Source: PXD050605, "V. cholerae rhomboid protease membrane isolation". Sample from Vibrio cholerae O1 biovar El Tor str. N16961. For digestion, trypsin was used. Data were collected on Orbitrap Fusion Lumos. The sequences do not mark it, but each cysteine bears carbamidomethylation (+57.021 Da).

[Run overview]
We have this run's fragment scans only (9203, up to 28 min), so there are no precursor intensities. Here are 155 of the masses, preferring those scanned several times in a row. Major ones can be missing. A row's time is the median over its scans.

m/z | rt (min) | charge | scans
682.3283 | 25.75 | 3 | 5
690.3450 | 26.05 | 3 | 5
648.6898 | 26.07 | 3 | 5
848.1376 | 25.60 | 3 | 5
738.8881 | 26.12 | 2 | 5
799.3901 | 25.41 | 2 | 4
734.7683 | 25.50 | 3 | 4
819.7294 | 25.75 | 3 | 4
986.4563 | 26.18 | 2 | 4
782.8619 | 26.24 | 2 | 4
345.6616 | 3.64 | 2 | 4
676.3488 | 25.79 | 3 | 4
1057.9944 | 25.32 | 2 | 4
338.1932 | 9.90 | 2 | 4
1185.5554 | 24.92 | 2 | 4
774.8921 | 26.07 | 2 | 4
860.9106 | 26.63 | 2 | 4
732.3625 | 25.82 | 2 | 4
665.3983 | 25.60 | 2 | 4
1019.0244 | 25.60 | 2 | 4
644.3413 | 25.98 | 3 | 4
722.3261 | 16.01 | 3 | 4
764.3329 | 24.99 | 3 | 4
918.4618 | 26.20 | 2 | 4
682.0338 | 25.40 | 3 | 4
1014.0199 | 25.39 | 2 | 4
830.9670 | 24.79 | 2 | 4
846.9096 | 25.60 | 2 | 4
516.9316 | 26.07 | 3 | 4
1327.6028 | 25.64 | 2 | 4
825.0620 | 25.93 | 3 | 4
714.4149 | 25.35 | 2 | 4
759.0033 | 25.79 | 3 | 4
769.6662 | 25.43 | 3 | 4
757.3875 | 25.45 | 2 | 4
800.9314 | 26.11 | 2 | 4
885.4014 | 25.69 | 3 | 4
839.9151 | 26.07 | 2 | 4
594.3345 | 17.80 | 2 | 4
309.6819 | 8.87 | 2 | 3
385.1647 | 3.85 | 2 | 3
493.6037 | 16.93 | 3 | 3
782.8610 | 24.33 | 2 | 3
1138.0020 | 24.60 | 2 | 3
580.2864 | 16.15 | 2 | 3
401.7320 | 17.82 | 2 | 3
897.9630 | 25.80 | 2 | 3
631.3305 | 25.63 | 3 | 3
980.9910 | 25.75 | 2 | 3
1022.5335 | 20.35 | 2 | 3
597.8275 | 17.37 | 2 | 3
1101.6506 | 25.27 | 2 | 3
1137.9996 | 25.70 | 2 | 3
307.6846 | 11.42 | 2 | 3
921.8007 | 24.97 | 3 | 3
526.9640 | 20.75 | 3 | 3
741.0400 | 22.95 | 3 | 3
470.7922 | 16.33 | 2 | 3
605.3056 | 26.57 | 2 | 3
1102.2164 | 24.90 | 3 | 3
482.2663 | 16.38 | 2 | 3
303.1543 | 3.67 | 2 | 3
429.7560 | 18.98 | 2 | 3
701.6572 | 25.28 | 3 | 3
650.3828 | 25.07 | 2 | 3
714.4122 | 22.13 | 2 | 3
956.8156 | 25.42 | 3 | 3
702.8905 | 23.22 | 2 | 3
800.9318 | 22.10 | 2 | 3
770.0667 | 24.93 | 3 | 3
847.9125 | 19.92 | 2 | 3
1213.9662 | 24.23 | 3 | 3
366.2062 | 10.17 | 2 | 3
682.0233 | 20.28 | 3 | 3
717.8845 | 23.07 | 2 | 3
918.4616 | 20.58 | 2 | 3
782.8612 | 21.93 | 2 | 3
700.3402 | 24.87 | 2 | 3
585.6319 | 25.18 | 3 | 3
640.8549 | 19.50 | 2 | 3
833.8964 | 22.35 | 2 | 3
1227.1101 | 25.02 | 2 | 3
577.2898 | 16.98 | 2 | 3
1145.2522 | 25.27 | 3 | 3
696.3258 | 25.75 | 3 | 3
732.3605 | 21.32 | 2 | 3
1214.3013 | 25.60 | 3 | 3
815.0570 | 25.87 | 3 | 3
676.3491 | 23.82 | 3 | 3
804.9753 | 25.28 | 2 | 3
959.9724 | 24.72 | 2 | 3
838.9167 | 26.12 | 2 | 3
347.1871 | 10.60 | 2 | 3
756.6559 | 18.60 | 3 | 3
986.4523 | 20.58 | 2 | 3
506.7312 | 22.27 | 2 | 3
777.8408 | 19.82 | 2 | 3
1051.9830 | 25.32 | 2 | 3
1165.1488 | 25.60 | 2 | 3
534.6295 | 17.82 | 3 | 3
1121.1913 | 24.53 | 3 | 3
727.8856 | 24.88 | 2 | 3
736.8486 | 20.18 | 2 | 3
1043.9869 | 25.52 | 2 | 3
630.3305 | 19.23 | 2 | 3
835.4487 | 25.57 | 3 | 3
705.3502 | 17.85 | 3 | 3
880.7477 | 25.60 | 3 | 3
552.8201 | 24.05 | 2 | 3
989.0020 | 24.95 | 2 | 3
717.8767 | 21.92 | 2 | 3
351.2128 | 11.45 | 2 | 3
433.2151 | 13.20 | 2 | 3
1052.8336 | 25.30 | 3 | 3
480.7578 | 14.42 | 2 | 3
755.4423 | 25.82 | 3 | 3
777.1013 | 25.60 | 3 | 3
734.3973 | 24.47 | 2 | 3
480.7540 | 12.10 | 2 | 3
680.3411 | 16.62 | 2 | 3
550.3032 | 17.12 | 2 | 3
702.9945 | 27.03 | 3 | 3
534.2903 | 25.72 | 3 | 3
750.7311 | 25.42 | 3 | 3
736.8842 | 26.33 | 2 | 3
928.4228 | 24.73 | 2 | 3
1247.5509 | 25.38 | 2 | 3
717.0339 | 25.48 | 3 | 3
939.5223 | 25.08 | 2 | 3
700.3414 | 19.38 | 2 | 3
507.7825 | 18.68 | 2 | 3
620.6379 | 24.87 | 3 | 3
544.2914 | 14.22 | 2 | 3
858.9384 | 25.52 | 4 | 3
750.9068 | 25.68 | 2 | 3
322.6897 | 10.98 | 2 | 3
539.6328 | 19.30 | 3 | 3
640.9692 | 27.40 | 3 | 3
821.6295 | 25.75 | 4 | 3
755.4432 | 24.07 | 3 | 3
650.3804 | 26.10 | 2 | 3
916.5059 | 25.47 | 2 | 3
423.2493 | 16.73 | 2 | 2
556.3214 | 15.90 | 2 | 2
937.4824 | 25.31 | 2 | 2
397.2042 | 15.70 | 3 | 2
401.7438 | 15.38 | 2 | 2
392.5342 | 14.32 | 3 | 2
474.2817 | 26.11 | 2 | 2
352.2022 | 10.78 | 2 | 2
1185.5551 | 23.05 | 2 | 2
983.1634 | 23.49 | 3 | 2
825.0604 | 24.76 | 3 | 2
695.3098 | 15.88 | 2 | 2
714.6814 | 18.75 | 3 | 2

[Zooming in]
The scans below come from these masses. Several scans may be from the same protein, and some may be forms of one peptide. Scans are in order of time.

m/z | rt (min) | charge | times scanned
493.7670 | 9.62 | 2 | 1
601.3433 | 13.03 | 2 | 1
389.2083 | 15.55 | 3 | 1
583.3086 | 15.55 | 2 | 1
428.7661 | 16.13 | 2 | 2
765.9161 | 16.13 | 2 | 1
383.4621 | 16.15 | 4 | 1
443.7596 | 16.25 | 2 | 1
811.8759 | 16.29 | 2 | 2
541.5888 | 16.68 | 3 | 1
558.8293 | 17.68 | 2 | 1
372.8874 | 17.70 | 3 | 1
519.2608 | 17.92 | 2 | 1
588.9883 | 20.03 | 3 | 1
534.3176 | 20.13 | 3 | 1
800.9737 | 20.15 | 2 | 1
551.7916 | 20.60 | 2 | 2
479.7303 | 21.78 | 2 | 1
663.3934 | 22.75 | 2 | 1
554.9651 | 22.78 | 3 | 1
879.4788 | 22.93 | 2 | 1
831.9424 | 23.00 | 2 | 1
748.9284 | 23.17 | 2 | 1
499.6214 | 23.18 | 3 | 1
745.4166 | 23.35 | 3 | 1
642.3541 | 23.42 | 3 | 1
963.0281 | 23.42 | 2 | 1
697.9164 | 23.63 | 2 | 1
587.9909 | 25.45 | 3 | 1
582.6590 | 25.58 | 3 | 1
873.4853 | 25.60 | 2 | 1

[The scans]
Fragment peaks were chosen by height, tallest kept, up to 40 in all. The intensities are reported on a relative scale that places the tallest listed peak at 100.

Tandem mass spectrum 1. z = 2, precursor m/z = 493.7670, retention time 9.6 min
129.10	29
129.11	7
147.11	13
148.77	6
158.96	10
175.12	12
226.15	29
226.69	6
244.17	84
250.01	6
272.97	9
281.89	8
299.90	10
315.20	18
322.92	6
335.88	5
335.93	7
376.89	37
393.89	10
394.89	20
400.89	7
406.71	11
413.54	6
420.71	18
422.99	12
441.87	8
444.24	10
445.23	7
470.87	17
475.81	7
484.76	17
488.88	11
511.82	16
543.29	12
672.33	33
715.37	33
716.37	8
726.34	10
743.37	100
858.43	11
Matched peaks:
- 147.11: y1
- 244.17: y2
- 315.20: y3
- 444.24: y4
- 543.29: b4
- 672.33: b5
- 743.37: b6
- 420.71: b7(2+)
- 129.10: y1-18
- 226.15: y2-18
- 406.71: y7-18(2+)
- 726.34: b6-17
- 715.37: a6
- 484.76: p-18(2+)
Interpretation: RKEEEAPK, probability 0.98

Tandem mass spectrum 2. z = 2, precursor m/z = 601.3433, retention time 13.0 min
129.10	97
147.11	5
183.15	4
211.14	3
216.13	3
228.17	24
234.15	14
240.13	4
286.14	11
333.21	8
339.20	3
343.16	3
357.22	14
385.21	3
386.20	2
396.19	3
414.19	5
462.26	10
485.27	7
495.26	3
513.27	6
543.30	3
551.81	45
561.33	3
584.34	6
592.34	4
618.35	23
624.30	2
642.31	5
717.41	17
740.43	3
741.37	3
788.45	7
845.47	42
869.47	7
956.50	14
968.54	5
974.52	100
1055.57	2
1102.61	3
Matched peaks:
- 147.11: y1
- 234.15: y2
- 333.21: y3
- 462.26: y4
- 561.33: y5
- 618.35: y6
- 717.41: y7
- 788.45: y8
- 845.47: y9
- 974.52: y10
- 1102.61: y11
- 551.81: y11(2+)
- 228.17: b2
- 357.22: b3
- 485.27: b5
- 584.34: b6
- 740.43: b8
- 869.47: b9
- 968.54: b10
- 1055.57: b11
- 129.10: y1-18
- 216.13: y2-18
- 956.50: y10-18
- 211.14: b2-17
- 339.20: b3-18
- 592.34: p-18(2+)
- 286.14: internal GVE
- 385.21: internal VGVE
- 386.20: internal KEGA
Interpretation: VKEGAVGVEVSK, probability 0.99

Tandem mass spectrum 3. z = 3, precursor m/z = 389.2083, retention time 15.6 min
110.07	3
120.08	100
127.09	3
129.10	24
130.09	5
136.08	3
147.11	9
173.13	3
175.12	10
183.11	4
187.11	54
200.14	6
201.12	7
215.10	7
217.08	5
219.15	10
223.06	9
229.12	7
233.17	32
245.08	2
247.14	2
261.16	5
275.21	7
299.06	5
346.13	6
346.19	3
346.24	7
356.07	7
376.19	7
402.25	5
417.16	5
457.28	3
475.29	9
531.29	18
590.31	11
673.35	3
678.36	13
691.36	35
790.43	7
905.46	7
Matched peaks:
- 147.11: y1
- 275.21: y2
- 346.24: y3
- 475.29: y4
- 590.31: y5
- 691.36: y6
- 346.19: y6(2+)
- 790.43: y7
- 905.46: y8
- 261.16: b2
- 376.19: b3
- 129.10: y1-18
- 130.09: y1-17
- 457.28: y4-18
- 673.35: y6-18
- 233.17: a2
- 173.13: internal VT-28
- 183.11: internal VT-18
- 187.11: internal DV-28
- 200.14: internal AK
- 201.12: internal VT
- 215.10: internal DV
- 217.08: internal TD
- 229.12: internal LD
- 245.08: internal DE
- 346.13: internal TDE
- 417.16: internal TDEA
- 120.08: immonium F
Interpretation: FLDVTDEAKK, probability 0.99

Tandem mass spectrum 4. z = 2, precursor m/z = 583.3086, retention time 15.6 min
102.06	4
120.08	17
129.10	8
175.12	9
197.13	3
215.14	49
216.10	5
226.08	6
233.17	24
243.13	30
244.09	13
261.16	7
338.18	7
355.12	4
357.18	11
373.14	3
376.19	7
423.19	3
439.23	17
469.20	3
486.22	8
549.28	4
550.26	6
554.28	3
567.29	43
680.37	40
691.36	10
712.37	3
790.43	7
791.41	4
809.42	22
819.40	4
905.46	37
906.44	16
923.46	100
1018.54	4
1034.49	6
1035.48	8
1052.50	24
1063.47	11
The same neutral mass as scan 3, at another charge and at about the same time. The peaks in common include scan 3's b2, b3, y6, y7 and y8.
Matched peaks:
- 691.36: y6
- 790.43: y7
- 905.46: y8
- 1018.54: y9
- 261.16: b2
- 376.19: b3
- 129.10: y1-18
- 233.17: a2
- 102.06: immonium E
- 120.08: immonium F
Interpretation: FLDVTDEAKK, probability 0.90

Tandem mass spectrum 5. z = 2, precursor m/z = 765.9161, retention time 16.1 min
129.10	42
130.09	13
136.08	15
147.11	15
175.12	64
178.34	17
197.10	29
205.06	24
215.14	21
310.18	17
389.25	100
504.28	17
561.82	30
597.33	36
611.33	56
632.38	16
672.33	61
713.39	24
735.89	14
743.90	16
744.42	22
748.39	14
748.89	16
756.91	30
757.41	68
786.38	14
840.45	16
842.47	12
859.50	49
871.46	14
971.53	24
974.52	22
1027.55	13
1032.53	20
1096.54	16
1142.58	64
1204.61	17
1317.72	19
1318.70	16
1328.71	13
Matched peaks:
- 175.12: y1
- 389.25: y3
- 504.28: y4
- 632.38: y5
- 859.50: y7
- 974.52: y8
- 1204.61: y10
- 1317.72: y11
- 672.33: b6
- 786.38: b7
- 1027.55: b9
- 1142.58: b10
- 842.47: y7-17
- 197.10: b2-17
- 756.91: p-18(2+)
- 757.41: p-17(2+)
- 215.14: internal LT
Interpretation: GRLTEDNIKDTLR, probability 0.99

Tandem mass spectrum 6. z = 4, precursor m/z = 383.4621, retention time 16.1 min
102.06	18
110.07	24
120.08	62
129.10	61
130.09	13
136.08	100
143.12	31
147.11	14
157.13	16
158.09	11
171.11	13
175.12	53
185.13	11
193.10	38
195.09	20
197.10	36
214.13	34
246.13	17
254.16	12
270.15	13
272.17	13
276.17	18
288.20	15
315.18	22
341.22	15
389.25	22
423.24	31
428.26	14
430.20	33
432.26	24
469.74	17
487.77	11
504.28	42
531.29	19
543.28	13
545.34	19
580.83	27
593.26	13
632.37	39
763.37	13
The same neutral mass as scan 5, in a different charge state and at about the same time. Shared peaks include that scan's y1, y3, y4 and y5.
Matched peaks:
- 175.12: y1
- 288.20: y2
- 389.25: y3
- 504.28: y4
- 632.37: y5
- 487.77: y8(2+)
- 214.13: b2
- 428.26: b4
- 158.09: y1-17
- 543.28: y9-18(2+)
- 197.10: b2-17
- 102.06: immonium E
Interpretation: GRLTEDNIKDTLR, probability 0.99

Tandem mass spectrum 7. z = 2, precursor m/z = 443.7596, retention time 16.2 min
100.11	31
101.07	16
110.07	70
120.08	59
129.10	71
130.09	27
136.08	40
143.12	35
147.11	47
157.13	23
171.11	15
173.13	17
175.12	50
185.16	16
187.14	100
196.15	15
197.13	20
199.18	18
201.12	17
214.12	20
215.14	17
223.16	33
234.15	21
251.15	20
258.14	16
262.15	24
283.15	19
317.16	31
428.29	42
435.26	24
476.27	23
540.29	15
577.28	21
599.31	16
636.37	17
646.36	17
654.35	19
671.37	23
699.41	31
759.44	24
Matched peaks:
- 147.11: y1
- 234.15: y2
- 636.37: y6
- 251.15: b2
- 540.29: b5
- 129.10: y1-18
- 130.09: y1-17
- 223.16: a2
- 110.07: immonium H
- 120.08: immonium F
Interpretation: HIAAFLSK, probability 0.99

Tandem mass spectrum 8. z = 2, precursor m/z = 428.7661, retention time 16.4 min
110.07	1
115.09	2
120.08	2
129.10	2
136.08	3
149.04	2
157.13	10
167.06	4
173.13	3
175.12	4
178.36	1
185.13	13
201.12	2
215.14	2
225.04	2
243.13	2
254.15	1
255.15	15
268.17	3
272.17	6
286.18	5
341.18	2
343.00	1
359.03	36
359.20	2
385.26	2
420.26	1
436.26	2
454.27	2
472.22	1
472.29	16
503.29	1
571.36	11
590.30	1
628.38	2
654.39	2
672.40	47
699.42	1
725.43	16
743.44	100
Matched peaks:
- 175.12: y1
- 672.40: y6
- 743.44: y7
- 185.13: b2
- 654.39: y6-18
- 725.43: y7-18
- 157.13: a2
- 420.26: p-17(2+)
Interpretation: IALALAER, probability 0.35; else LALALAER, probability 0.35

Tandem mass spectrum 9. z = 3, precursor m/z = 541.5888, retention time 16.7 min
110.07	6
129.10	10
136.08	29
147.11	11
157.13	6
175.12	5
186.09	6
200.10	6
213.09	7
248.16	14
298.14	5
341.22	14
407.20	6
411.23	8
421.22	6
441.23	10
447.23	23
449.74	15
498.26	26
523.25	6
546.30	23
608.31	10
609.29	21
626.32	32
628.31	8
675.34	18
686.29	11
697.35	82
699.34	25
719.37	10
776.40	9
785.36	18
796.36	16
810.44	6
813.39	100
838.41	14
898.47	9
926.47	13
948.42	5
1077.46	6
Matched peaks:
- 175.12: y1
- 447.23: y4
- 546.30: y5
- 675.34: y6
- 838.41: y7
- 686.29: b6
- 785.36: b7
- 948.42: b8
- 1077.46: b9
- 110.07: immonium H
- 136.08: immonium Y
Interpretation: GSQHEFVYEVNTGR, probability 0.90
Further peaks fit a co-eluting peptide: ANERIDNIAQSYTK [z=3] - y1 147.11, b2 186.09, y2 248.16, y4 498.26, y5 626.32, y6 697.35, b6 699.34, y7 810.44, b7 813.39, b8 926.47

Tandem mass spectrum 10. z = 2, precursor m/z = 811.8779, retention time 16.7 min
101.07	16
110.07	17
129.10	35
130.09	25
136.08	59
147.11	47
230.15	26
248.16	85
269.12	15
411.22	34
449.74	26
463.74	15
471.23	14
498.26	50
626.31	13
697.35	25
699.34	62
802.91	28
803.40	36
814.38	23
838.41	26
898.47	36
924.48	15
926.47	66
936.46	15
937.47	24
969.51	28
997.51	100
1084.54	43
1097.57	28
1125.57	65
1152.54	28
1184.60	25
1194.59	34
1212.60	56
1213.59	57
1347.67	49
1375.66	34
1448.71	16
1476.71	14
Matched peaks:
- 838.41: y7
- 937.47: y8
- 1084.54: y9
- 1213.59: y10
- 101.07: immonium Q
- 110.07: immonium H
- 136.08: immonium Y
Interpretation: GSQHEFVYEVNTGR, probability 0.90
Further peaks fit a co-eluting peptide: ANERIDNIAQSYTK [z=2] - y1 147.11, y2 248.16, y3 411.22, b4 471.23, y4 498.26, y5 626.31, y6 697.35, b6 699.34, y8 924.48, b8 926.47, b9 997.51, b10 1125.57, b11 1212.60, b12 1375.66, b13 1476.71

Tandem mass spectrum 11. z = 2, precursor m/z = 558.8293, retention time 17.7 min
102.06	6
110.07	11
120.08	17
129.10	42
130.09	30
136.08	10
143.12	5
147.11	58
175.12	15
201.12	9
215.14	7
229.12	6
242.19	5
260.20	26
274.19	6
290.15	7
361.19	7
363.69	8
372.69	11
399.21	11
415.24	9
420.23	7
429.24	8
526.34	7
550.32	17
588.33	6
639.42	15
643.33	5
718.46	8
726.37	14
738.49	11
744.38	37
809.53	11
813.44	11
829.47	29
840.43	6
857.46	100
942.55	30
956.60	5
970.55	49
Matched peaks:
- 147.11: y1
- 260.20: y2
- 718.46: y6
- 399.21: b3
- 643.33: b5
- 744.38: b6
- 372.69: b6(2+)
- 857.46: b7
- 429.24: b7(2+)
- 970.55: b8
- 129.10: y1-18
- 130.09: y1-17
- 242.19: y2-18
- 726.37: b6-18
- 363.69: b6-18(2+)
- 840.43: b7-17
- 420.23: b7-18(2+)
- 829.47: a7
- 942.55: a8
- 550.32: p-17(2+)
- 215.14: internal TL
- 120.08: immonium F
Interpretation: NQRPFTLIK, probability 0.99

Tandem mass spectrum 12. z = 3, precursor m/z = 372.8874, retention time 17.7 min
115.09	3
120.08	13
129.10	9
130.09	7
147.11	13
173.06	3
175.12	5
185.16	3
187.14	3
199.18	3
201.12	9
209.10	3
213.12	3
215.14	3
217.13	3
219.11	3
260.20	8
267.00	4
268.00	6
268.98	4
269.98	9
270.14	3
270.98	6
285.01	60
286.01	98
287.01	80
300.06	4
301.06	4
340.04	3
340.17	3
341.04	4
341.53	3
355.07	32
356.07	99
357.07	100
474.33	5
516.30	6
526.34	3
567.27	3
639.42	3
Matched peaks:
- 147.11: y1
- 260.20: y2
- 187.14: y3(2+)
- 474.33: y4
- 129.10: y1-18
- 130.09: y1-17
- 120.08: immonium F
Interpretation: NQRPFTLIK, probability 0.90

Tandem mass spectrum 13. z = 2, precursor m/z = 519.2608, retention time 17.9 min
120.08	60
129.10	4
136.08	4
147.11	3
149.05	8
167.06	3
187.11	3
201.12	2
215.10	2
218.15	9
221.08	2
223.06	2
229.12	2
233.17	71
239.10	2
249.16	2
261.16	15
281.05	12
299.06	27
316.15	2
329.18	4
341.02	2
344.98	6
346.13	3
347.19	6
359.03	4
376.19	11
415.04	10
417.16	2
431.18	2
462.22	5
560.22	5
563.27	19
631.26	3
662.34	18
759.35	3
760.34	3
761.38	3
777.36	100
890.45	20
Compared with scan 4, the neutral mass is about 128.10 Da lighter. The peaks in common include that scan's b2 and b3. Moved by the same mass: that scan's y6 to 563.27 (y5 here), y7 to 662.34 (y6 here), y8 to 777.36 (y7 here), y9 to 890.45 (y8 here).
Matched peaks:
- 147.11: y1
- 218.15: y2
- 347.19: y3
- 462.22: y4
- 563.27: y5
- 662.34: y6
- 777.36: y7
- 890.45: y8
- 261.16: b2
- 376.19: b3
- 129.10: y1-18
- 201.12: y2-17
- 329.18: y3-18
- 759.35: y7-18
- 760.34: y7-17
- 233.17: a2
- 187.11: internal DV-28
- 215.10: internal DV
- 229.12: internal LD
- 316.15: internal DVT
- 346.13: internal TDE
- 417.16: internal TDEA
- 431.18: internal DVTD
- 120.08: immonium F
Interpretation: FLDVTDEAK, probability 0.99

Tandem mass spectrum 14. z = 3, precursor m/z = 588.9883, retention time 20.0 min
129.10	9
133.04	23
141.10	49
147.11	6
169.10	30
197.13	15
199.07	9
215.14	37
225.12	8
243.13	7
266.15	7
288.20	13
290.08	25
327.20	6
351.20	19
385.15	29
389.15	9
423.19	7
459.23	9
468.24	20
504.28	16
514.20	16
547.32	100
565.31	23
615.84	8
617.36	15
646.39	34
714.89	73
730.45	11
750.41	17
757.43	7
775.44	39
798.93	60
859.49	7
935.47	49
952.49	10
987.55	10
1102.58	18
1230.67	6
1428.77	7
Matched peaks:
- 288.20: y2
- 504.28: y4
- 617.36: y5
- 730.45: y6
- 859.49: y7
- 987.55: y8
- 1102.58: y9
- 1230.67: y10
- 615.84: y10(2+)
- 1428.77: y12
- 714.89: y12(2+)
- 750.41: y13(2+)
- 798.93: y14(2+)
- 565.31: y15(3+)
- 169.10: b2
- 266.15: b3
- 141.10: a2
- 327.20: internal PTK
Interpretation: APPAPTKDQELLSEIR, probability 0.99
Further peaks fit a co-eluting peptide: ELCEVPVGFK [z=2] - y1 147.11, b2 243.13, y3 351.20, y5 547.32, y6 646.39, y7 775.44, y8 935.47

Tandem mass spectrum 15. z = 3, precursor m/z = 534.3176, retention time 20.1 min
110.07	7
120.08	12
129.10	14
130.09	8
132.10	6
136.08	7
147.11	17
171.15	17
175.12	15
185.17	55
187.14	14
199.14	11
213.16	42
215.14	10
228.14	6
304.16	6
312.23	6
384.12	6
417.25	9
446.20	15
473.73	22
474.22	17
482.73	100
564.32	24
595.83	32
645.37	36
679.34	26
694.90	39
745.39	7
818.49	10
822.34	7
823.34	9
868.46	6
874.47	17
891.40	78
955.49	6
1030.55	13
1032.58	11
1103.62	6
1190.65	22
Matched peaks:
- 147.11: y1
- 818.49: y7
- 1032.58: y9
- 1103.62: y10
- 1190.65: y11
- 595.83: y11(2+)
- 645.37: y12(2+)
- 694.90: y13(2+)
- 213.16: b2
- 312.23: b3
- 129.10: y1-18
- 130.09: y1-17
- 185.17: a2
- 136.08: immonium Y
Interpretation: VLVVSADVYRPAAIK, probability 0.99

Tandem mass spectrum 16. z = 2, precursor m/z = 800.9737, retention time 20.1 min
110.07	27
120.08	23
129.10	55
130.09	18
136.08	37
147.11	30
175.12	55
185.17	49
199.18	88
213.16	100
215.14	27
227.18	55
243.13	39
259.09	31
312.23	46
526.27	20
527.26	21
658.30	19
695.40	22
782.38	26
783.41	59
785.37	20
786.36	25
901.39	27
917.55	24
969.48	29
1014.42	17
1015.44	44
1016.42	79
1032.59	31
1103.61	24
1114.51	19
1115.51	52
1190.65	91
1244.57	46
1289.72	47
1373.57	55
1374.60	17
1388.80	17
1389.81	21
Same neutral mass as scan 15, in a different charge state and at about the same time. The peaks in common include that scan's b2, b3, y1, y9, y10 and y11.
Matched peaks:
- 147.11: y1
- 917.55: y8
- 1032.59: y9
- 1103.61: y10
- 1190.65: y11
- 1289.72: y12
- 1388.80: y13
- 213.16: b2
- 312.23: b3
- 129.10: y1-18
- 130.09: y1-17
- 185.17: a2
- 136.08: immonium Y
- 1389.81: y13+i
Interpretation: VLVVSADVYRPAAIK, probability 0.99

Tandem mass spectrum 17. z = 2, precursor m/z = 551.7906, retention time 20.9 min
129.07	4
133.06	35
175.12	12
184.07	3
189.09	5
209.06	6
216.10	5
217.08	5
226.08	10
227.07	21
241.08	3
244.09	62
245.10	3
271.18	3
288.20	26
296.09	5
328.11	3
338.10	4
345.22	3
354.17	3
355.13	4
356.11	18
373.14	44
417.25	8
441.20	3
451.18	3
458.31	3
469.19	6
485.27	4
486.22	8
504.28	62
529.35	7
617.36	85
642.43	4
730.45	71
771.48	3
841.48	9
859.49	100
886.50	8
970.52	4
Relative to scan 14, this peptide measures about 662.38 Da lighter. Shared peaks include that scan's y2, y4, y5, y6 and y7.
Matched peaks:
- 175.12: y1
- 288.20: y2
- 417.25: y3
- 504.28: y4
- 617.36: y5
- 730.45: y6
- 859.49: y7
- 244.09: b2
- 373.14: b3
- 486.22: b4
- 271.18: y2-17
- 841.48: y7-18
- 970.52: y8-17
- 485.27: y8-18(2+)
- 226.08: b2-18
- 227.07: b2-17
- 355.13: b3-18
- 356.11: b3-17
- 469.19: b4-17
- 216.10: a2
- 189.09: internal SE-28
- 217.08: internal SE
Interpretation: DQELLSEIR, probability 0.99

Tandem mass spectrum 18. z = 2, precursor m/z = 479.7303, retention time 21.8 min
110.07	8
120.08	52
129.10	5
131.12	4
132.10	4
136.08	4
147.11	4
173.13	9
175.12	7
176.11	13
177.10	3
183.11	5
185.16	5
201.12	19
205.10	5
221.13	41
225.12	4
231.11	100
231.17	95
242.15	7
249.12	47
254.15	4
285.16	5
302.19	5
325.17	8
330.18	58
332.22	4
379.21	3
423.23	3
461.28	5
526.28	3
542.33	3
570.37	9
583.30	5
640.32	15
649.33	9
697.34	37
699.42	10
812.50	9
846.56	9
Matched peaks:
- 175.12: y1
- 379.21: y3
- 526.28: y4
- 583.30: y5
- 640.32: y6
- 697.34: y7
- 120.08: immonium F
Interpretation: GGFGGGFFGR, probability 0.99

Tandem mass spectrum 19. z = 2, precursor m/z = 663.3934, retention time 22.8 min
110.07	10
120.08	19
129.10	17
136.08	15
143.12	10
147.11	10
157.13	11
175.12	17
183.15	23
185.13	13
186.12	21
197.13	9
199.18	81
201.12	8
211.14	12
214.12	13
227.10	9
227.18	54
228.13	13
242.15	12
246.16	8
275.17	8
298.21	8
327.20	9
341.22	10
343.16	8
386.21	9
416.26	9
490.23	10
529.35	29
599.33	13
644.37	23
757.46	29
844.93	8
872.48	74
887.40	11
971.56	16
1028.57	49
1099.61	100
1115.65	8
Matched peaks:
- 175.12: y1
- 246.16: y2
- 416.26: y4
- 529.35: y5
- 644.37: y6
- 757.46: y7
- 872.48: y8
- 971.56: y9
- 1028.57: y10
- 1099.61: y11
- 227.18: b2
- 298.21: b3
- 199.18: a2
- 157.13: internal LA-28
- 185.13: internal LA
- 228.13: internal AGV
- 242.15: internal LAG
- 341.22: internal LAGV
- 343.16: internal AGVD
Interpretation: LLAGVDLDLAVAR, probability 0.99

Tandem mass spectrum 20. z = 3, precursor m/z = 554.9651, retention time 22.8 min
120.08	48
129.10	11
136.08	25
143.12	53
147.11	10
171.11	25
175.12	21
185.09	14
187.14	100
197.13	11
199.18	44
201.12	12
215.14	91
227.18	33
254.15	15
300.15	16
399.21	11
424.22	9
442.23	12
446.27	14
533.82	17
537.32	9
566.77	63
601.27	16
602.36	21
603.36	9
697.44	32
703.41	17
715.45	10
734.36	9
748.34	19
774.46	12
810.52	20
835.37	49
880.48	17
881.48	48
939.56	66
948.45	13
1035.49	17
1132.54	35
Matched peaks:
- 175.12: y1
- 446.27: y4
- 602.36: y6
- 703.41: y7
- 774.46: y8
- 254.15: b3-18
- 120.08: immonium F
Interpretation: ASIEGVAGGFATGVLSAR, probability 0.90

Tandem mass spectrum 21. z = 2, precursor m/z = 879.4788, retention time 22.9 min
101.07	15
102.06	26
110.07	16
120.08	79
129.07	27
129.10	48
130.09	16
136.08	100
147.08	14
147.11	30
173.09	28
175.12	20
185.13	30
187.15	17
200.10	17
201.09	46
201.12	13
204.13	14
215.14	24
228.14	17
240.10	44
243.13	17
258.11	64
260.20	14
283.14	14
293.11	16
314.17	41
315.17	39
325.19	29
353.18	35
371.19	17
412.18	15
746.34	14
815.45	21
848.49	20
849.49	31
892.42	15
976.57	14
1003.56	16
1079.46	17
Matched peaks:
- 147.11: y1
- 260.20: y2
- 185.13: b2
- 314.17: b3
- 129.10: y1-18
- 130.09: y1-17
- 101.07: immonium Q
- 102.06: immonium E
Interpretation: LAELDQQMIQTLNLK, probability 0.90

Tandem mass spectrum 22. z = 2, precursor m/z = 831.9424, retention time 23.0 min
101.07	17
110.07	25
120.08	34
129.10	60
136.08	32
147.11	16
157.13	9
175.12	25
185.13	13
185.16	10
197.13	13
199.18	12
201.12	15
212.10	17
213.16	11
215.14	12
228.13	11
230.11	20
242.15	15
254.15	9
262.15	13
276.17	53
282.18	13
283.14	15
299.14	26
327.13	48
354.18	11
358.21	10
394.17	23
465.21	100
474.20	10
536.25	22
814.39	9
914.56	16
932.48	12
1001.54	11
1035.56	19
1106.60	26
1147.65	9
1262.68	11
Matched peaks:
- 175.12: y1
- 1035.56: y11
- 1106.60: y12
- 1262.68: y14
- 254.15: b3-18
- 120.08: immonium F
Interpretation: ASIEGVAGGFATGVLSAR, probability 0.60

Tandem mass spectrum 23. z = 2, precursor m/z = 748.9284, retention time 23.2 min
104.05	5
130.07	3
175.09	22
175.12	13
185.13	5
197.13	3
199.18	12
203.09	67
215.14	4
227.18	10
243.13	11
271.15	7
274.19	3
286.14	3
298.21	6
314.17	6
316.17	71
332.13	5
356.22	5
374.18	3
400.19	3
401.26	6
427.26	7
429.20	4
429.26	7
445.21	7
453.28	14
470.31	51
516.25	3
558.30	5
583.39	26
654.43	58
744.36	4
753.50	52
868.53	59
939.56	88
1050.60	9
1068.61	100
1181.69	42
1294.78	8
Matched peaks:
- 175.12: y1
- 274.19: y2
- 470.31: y4
- 583.39: y5
- 654.43: y6
- 753.50: y7
- 868.53: y8
- 939.56: y9
- 1068.61: y10
- 1181.69: y11
- 1294.78: y12
- 203.09: b2
- 316.17: b3
- 429.26: b4
- 558.30: b5
- 744.36: b7
- 453.28: y4-17
- 1050.60: y10-18
- 175.09: a2
- 401.26: a4
- 185.13: internal AL
- 197.13: internal PV
- 199.18: internal LL-28
- 215.14: internal LE-28
- 227.18: internal LL
- 243.13: internal LE
- 286.14: internal ADV
- 298.21: internal ALL
- 314.17: internal LEA
- 356.22: internal LLE
- 427.26: internal ALLE
- 429.20: internal LEAD
- 104.05: immonium M
Interpretation: MALLEADVALPVVR, probability 0.99

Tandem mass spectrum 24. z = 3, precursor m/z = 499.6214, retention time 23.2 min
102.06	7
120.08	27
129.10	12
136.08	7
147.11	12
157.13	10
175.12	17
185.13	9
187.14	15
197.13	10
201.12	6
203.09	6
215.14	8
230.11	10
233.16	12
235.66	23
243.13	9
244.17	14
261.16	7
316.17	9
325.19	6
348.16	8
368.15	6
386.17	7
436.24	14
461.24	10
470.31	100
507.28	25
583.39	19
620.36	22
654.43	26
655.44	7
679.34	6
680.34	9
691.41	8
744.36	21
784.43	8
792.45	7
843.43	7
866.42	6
The same neutral mass as scan 23, at another charge and at about the same time. Shared peaks include that scan's b2, b3, b7, y1, y4, y5 and y6.
Matched peaks:
- 175.12: y1
- 470.31: y4
- 235.66: y4(2+)
- 583.39: y5
- 654.43: y6
- 203.09: b2
- 316.17: b3
- 744.36: b7
- 843.43: b8
- 157.13: internal AL-28
- 185.13: internal AL
- 197.13: internal PV
- 215.14: internal LE-28
- 243.13: internal LE
- 102.06: immonium E
Interpretation: MALLEADVALPVVR, probability 0.99

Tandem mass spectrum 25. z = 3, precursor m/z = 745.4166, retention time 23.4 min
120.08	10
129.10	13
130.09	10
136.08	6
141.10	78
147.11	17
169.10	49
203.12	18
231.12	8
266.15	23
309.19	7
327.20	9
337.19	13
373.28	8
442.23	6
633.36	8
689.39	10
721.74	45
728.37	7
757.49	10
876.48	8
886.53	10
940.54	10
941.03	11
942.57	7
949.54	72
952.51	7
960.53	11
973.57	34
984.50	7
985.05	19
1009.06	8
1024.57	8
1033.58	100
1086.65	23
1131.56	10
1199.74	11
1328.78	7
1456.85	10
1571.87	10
Compared with scan 14, the neutral mass is about 469.28 Da heavier. Shared peaks include scan 14's b2 and b3. Moved by the same mass: that scan's y2 to 757.49 (y6 here), y4 to 973.57 (y8 here), y5 to 1086.65 (y9 here), y6 to 1199.74 (y10 here), y7 to 1328.78 (y11 here).
Matched peaks:
- 147.11: y1
- 373.28: y3
- 757.49: y6
- 886.53: y7
- 973.57: y8
- 1086.65: y9
- 1199.74: y10
- 1328.78: y11
- 1456.85: y12
- 1571.87: y13
- 949.54: y16(2+)
- 985.05: y17(2+)
- 1033.58: y18(2+)
- 689.39: y18(3+)
- 721.74: y19(3+)
- 169.10: b2
- 266.15: b3
- 337.19: b4
- 129.10: y1-18
- 130.09: y1-17
- 940.54: y16-18(2+)
- 941.03: y16-17(2+)
- 1024.57: y18-18(2+)
- 1131.56: b11-17
- 141.10: a2
- 309.19: a4
- 327.20: internal PTK
- 442.23: internal PTKD
Interpretation: APPAPTKDQELLSEIRDLLK, probability 0.99

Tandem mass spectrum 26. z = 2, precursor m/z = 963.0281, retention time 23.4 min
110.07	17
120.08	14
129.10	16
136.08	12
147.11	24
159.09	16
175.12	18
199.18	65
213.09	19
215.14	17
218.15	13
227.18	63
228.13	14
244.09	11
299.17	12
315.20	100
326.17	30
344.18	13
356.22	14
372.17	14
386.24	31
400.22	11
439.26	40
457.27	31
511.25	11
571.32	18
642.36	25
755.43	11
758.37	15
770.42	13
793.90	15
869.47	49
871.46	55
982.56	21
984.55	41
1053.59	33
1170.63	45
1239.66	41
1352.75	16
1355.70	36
Matched peaks:
- 147.11: y1
- 218.15: y2
- 315.20: y3
- 386.24: y4
- 571.32: y6
- 642.36: y7
- 770.42: y8
- 871.46: y9
- 984.55: y10
- 1170.63: y11
- 1355.70: y13
- 227.18: b2
- 356.22: b3
- 457.27: b4
- 755.43: b7
- 129.10: y1-18
- 439.26: b4-18
- 199.18: a2
- 215.14: internal TI
- 228.13: internal IN
- 299.17: internal INA
- 326.17: internal LET-18
- 344.18: internal LET
- 372.17: internal NAW
- 400.22: internal TINA
- 159.09: immonium W
Interpretation: LLETINAWLTQANAAPAK, probability 0.99

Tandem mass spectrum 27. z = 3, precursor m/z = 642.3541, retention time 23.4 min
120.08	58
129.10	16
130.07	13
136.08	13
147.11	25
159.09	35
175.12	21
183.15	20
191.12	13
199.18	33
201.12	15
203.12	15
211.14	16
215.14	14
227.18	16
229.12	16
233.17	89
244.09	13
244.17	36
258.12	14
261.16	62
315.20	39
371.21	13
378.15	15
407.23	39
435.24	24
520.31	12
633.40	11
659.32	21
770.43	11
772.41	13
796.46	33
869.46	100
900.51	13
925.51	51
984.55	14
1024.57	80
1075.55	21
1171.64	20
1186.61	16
The same neutral mass as scan 26, at another charge and at about the same time. Shared peaks include that scan's b2, y1, y3 and y10.
Matched peaks:
- 147.11: y1
- 315.20: y3
- 984.55: y10
- 227.18: b2
- 129.10: y1-18
- 201.12: y2-17
- 199.18: a2
- 159.09: immonium W
Interpretation: LLETINAWLTQANAAPAK, probability 0.90

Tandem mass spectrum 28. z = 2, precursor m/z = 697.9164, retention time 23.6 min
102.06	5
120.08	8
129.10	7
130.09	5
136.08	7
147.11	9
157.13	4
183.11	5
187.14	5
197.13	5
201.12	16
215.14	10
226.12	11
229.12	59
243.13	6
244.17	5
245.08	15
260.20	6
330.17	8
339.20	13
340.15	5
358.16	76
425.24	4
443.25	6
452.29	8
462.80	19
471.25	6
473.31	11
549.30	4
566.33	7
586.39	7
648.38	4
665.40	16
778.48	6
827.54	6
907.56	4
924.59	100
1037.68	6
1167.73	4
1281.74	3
Matched peaks:
- 147.11: y1
- 260.20: y2
- 473.31: y4
- 586.39: y5
- 827.54: y7
- 924.59: y8
- 462.80: y8(2+)
- 1037.68: y9
- 1281.74: y11
- 229.12: b2
- 358.16: b3
- 471.25: b4
- 129.10: y1-18
- 130.09: y1-17
- 907.56: y8-17
- 340.15: b3-18
- 201.12: a2
- 330.17: a3
- 443.25: a4
- 215.14: internal EL-28
- 226.12: internal PQ
- 243.13: internal EL
- 245.08: internal DE
- 339.20: internal LPQ
- 452.29: internal LPQL
- 566.33: internal PQLIN
- 665.40: internal PQLINV
- 102.06: immonium E
Interpretation: LDELPQLINVLK, probability 0.95; else IDELPQLINVLK, probability 0.05

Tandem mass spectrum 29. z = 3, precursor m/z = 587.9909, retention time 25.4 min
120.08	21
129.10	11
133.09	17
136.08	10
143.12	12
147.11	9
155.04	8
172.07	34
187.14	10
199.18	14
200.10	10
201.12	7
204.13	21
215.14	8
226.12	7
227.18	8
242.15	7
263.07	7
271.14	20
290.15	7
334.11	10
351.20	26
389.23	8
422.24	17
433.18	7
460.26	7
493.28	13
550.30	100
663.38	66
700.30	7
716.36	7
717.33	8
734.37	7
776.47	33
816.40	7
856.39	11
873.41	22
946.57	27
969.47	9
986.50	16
Matched peaks:
- 147.11: y1
- 204.13: y2
- 351.20: y3
- 422.24: y4
- 493.28: y5
- 550.30: y6
- 663.38: y7
- 776.47: y8
- 946.57: y10
- 172.07: b2
- 271.14: b3
- 816.40: b8
- 873.41: b9
- 986.50: b10
- 129.10: y1-18
- 155.04: b2-17
- 700.30: b7-17
- 856.39: b9-17
- 969.47: b10-17
- 199.18: internal II-28
- 200.10: internal GAA
- 227.18: internal II
- 242.15: internal IGA
- 263.07: internal DM[Oxidation]
- 290.15: internal AAF
- 334.11: internal DM[Oxidation]A
- 433.18: internal DM[Oxidation]AV
- 120.08: immonium F
Interpretation: GNVIDM[Oxidation]AVGIIIGAAFGK, probability 0.99

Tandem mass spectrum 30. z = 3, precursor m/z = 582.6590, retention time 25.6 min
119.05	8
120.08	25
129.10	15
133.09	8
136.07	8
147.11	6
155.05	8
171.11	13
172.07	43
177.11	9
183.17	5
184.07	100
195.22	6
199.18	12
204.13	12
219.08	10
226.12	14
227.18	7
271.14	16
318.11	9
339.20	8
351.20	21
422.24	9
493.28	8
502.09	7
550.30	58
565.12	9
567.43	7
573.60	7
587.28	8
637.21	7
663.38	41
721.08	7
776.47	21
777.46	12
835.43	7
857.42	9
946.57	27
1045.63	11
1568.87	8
Compared with scan 29, this peptide measures about 16.00 Da lighter. Shared peaks include that scan's y2, y3, y4, y5, y6, y7, y8 and y10. Shifted by that mass: scan 29's b9 to 857.42.
Matched peaks:
- 147.11: y1
- 204.13: y2
- 351.20: y3
- 422.24: y4
- 493.28: y5
- 550.30: y6
- 663.38: y7
- 776.47: y8
- 946.57: y10
- 1045.63: y11
- 172.07: b2
- 271.14: b3
- 857.42: b9
- 129.10: y1-18
- 155.05: b2-17
- 171.11: internal AV
- 199.18: internal II-28
- 227.18: internal II
- 318.11: internal DMA
- 120.08: immonium F
Interpretation: GNVIDMAVGIIIGAAFGK, probability 0.99

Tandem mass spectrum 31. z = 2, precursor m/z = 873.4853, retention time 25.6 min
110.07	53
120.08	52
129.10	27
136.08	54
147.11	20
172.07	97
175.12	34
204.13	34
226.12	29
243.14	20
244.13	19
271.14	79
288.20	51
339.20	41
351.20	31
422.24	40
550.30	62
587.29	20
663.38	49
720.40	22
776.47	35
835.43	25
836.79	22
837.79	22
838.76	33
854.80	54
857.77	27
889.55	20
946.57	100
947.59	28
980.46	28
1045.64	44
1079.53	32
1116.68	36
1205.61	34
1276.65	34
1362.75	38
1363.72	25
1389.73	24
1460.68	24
The same neutral mass as scan 30, in a different charge state and at about the same time. Recurring here: scan 30's y2, y3, y4, y6, y7, y8, y10 and y11.
Matched peaks:
- 147.11: y1
- 204.13: y2
- 351.20: y3
- 422.24: y4
- 550.30: y6
- 663.38: y7
- 776.47: y8
- 889.55: y9
- 946.57: y10
- 1045.64: y11
- 1116.68: y12
- 1362.75: y14
- 172.07: b2
- 271.14: b3
- 129.10: y1-18
- 120.08: immonium F
Interpretation: GNVIDMAVGIIIGAAFGK, probability 0.99

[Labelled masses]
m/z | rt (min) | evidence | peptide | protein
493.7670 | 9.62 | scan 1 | RKEEEAPK | mscL
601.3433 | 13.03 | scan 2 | VKEGAVGVEVSK | ffh
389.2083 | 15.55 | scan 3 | FLDVTDEAKK | MSHA pilin protein MshB (Q9KUV4)
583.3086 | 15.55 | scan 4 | FLDVTDEAKK | MSHA pilin protein MshB (Q9KUV4)
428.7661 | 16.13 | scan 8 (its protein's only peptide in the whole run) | IALALAER (only a guess) | Uncharacterized protein (A0AAW4KSA6), if the peptide is right (rests on one peptide)
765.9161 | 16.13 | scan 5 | GRLTEDNIKDTLR | ffh
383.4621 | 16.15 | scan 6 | GRLTEDNIKDTLR | ffh
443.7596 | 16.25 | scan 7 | HIAAFLSK | DnaK-related protein (Q9KS85)
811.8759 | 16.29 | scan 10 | GSQHEFVYEVNTGR | MSHA pilin protein MshB (Q9KUV4)
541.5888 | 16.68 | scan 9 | GSQHEFVYEVNTGR | MSHA pilin protein MshB (Q9KUV4)
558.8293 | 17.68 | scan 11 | NQRPFTLIK | Galactosyl-transferase, putative (Q9KV93)
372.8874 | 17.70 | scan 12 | NQRPFTLIK | Galactosyl-transferase, putative (Q9KV93)
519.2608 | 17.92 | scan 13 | FLDVTDEAK | MSHA pilin protein MshB (Q9KUV4)
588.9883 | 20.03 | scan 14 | APPAPTKDQELLSEIR | mscL
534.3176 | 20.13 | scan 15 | VLVVSADVYRPAAIK | ffh
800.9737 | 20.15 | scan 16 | VLVVSADVYRPAAIK | ffh
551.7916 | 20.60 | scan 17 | DQELLSEIR | mscL
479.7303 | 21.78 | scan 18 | GGFGGGFFGR | ffh
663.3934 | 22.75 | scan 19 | LLAGVDLDLAVAR | DnaK-related protein (Q9KS85)
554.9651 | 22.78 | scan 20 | ASIEGVAGGFATGVLSAR | MSHA pilin protein MshB (Q9KUV4)
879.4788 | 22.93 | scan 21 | LAELDQQMIQTLNLK | Galactosyl-transferase, putative (Q9KV93)
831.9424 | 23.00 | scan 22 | ASIEGVAGGFATGVLSAR (uncertain) | MSHA pilin protein MshB (Q9KUV4), if the peptide is right
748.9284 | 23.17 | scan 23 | MALLEADVALPVVR | ffh
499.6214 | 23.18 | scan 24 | MALLEADVALPVVR | ffh
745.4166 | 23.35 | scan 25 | APPAPTKDQELLSEIRDLLK | mscL
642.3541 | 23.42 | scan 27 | LLETINAWLTQANAAPAK | DnaK-related protein (Q9KS85)
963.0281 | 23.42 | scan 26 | LLETINAWLTQANAAPAK | DnaK-related protein (Q9KS85)
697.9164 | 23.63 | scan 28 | LDELPQLINVLK | Galactosyl-transferase, putative (Q9KV93)
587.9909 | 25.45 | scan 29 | GNVIDM[Oxidation]AVGIIIGAAFGK | mscL
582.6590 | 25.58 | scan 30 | GNVIDMAVGIIIGAAFGK | mscL
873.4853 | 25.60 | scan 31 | GNVIDMAVGIIIGAAFGK | mscL

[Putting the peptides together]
- Scans 1, 14, 17, 25, 29, 30 and 31: 5 peptides of Large-conductance mechanosensitive channel (mscL, Q9KLX9). These scans cover residues 14-31 and 104-131 of its 136 residues.
- Scans 2, 5, 6, 15, 16, 18, 23 and 24: 5 peptides of Signal recognition particle protein (ffh, Q9KUG1). These scans cover residues 20-32, 36-49, 55-66, 132-146 and 452-461 of its 461 residues.
- Scans 3, 4, 9, 10, 13 and 20: 4 peptides of MSHA pilin protein MshB (VC_0408, Q9KUV4). These scans cover residues 43-70 and 177-190 of its 196 residues. Scan 22 may belong here too.
- Scans 7, 19, 26 and 27: 3 peptides of DnaK-related protein (VC_1374, Q9KS85). These scans cover residues 376-383 and 433-463 of its 631 residues.
- Scans 11, 12, 21 and 28: 3 peptides of Galactosyl-transferase, putative (VC_0263, Q9KV93). These scans cover residues 46-54, 87-98 and 149-163 of its 184 residues.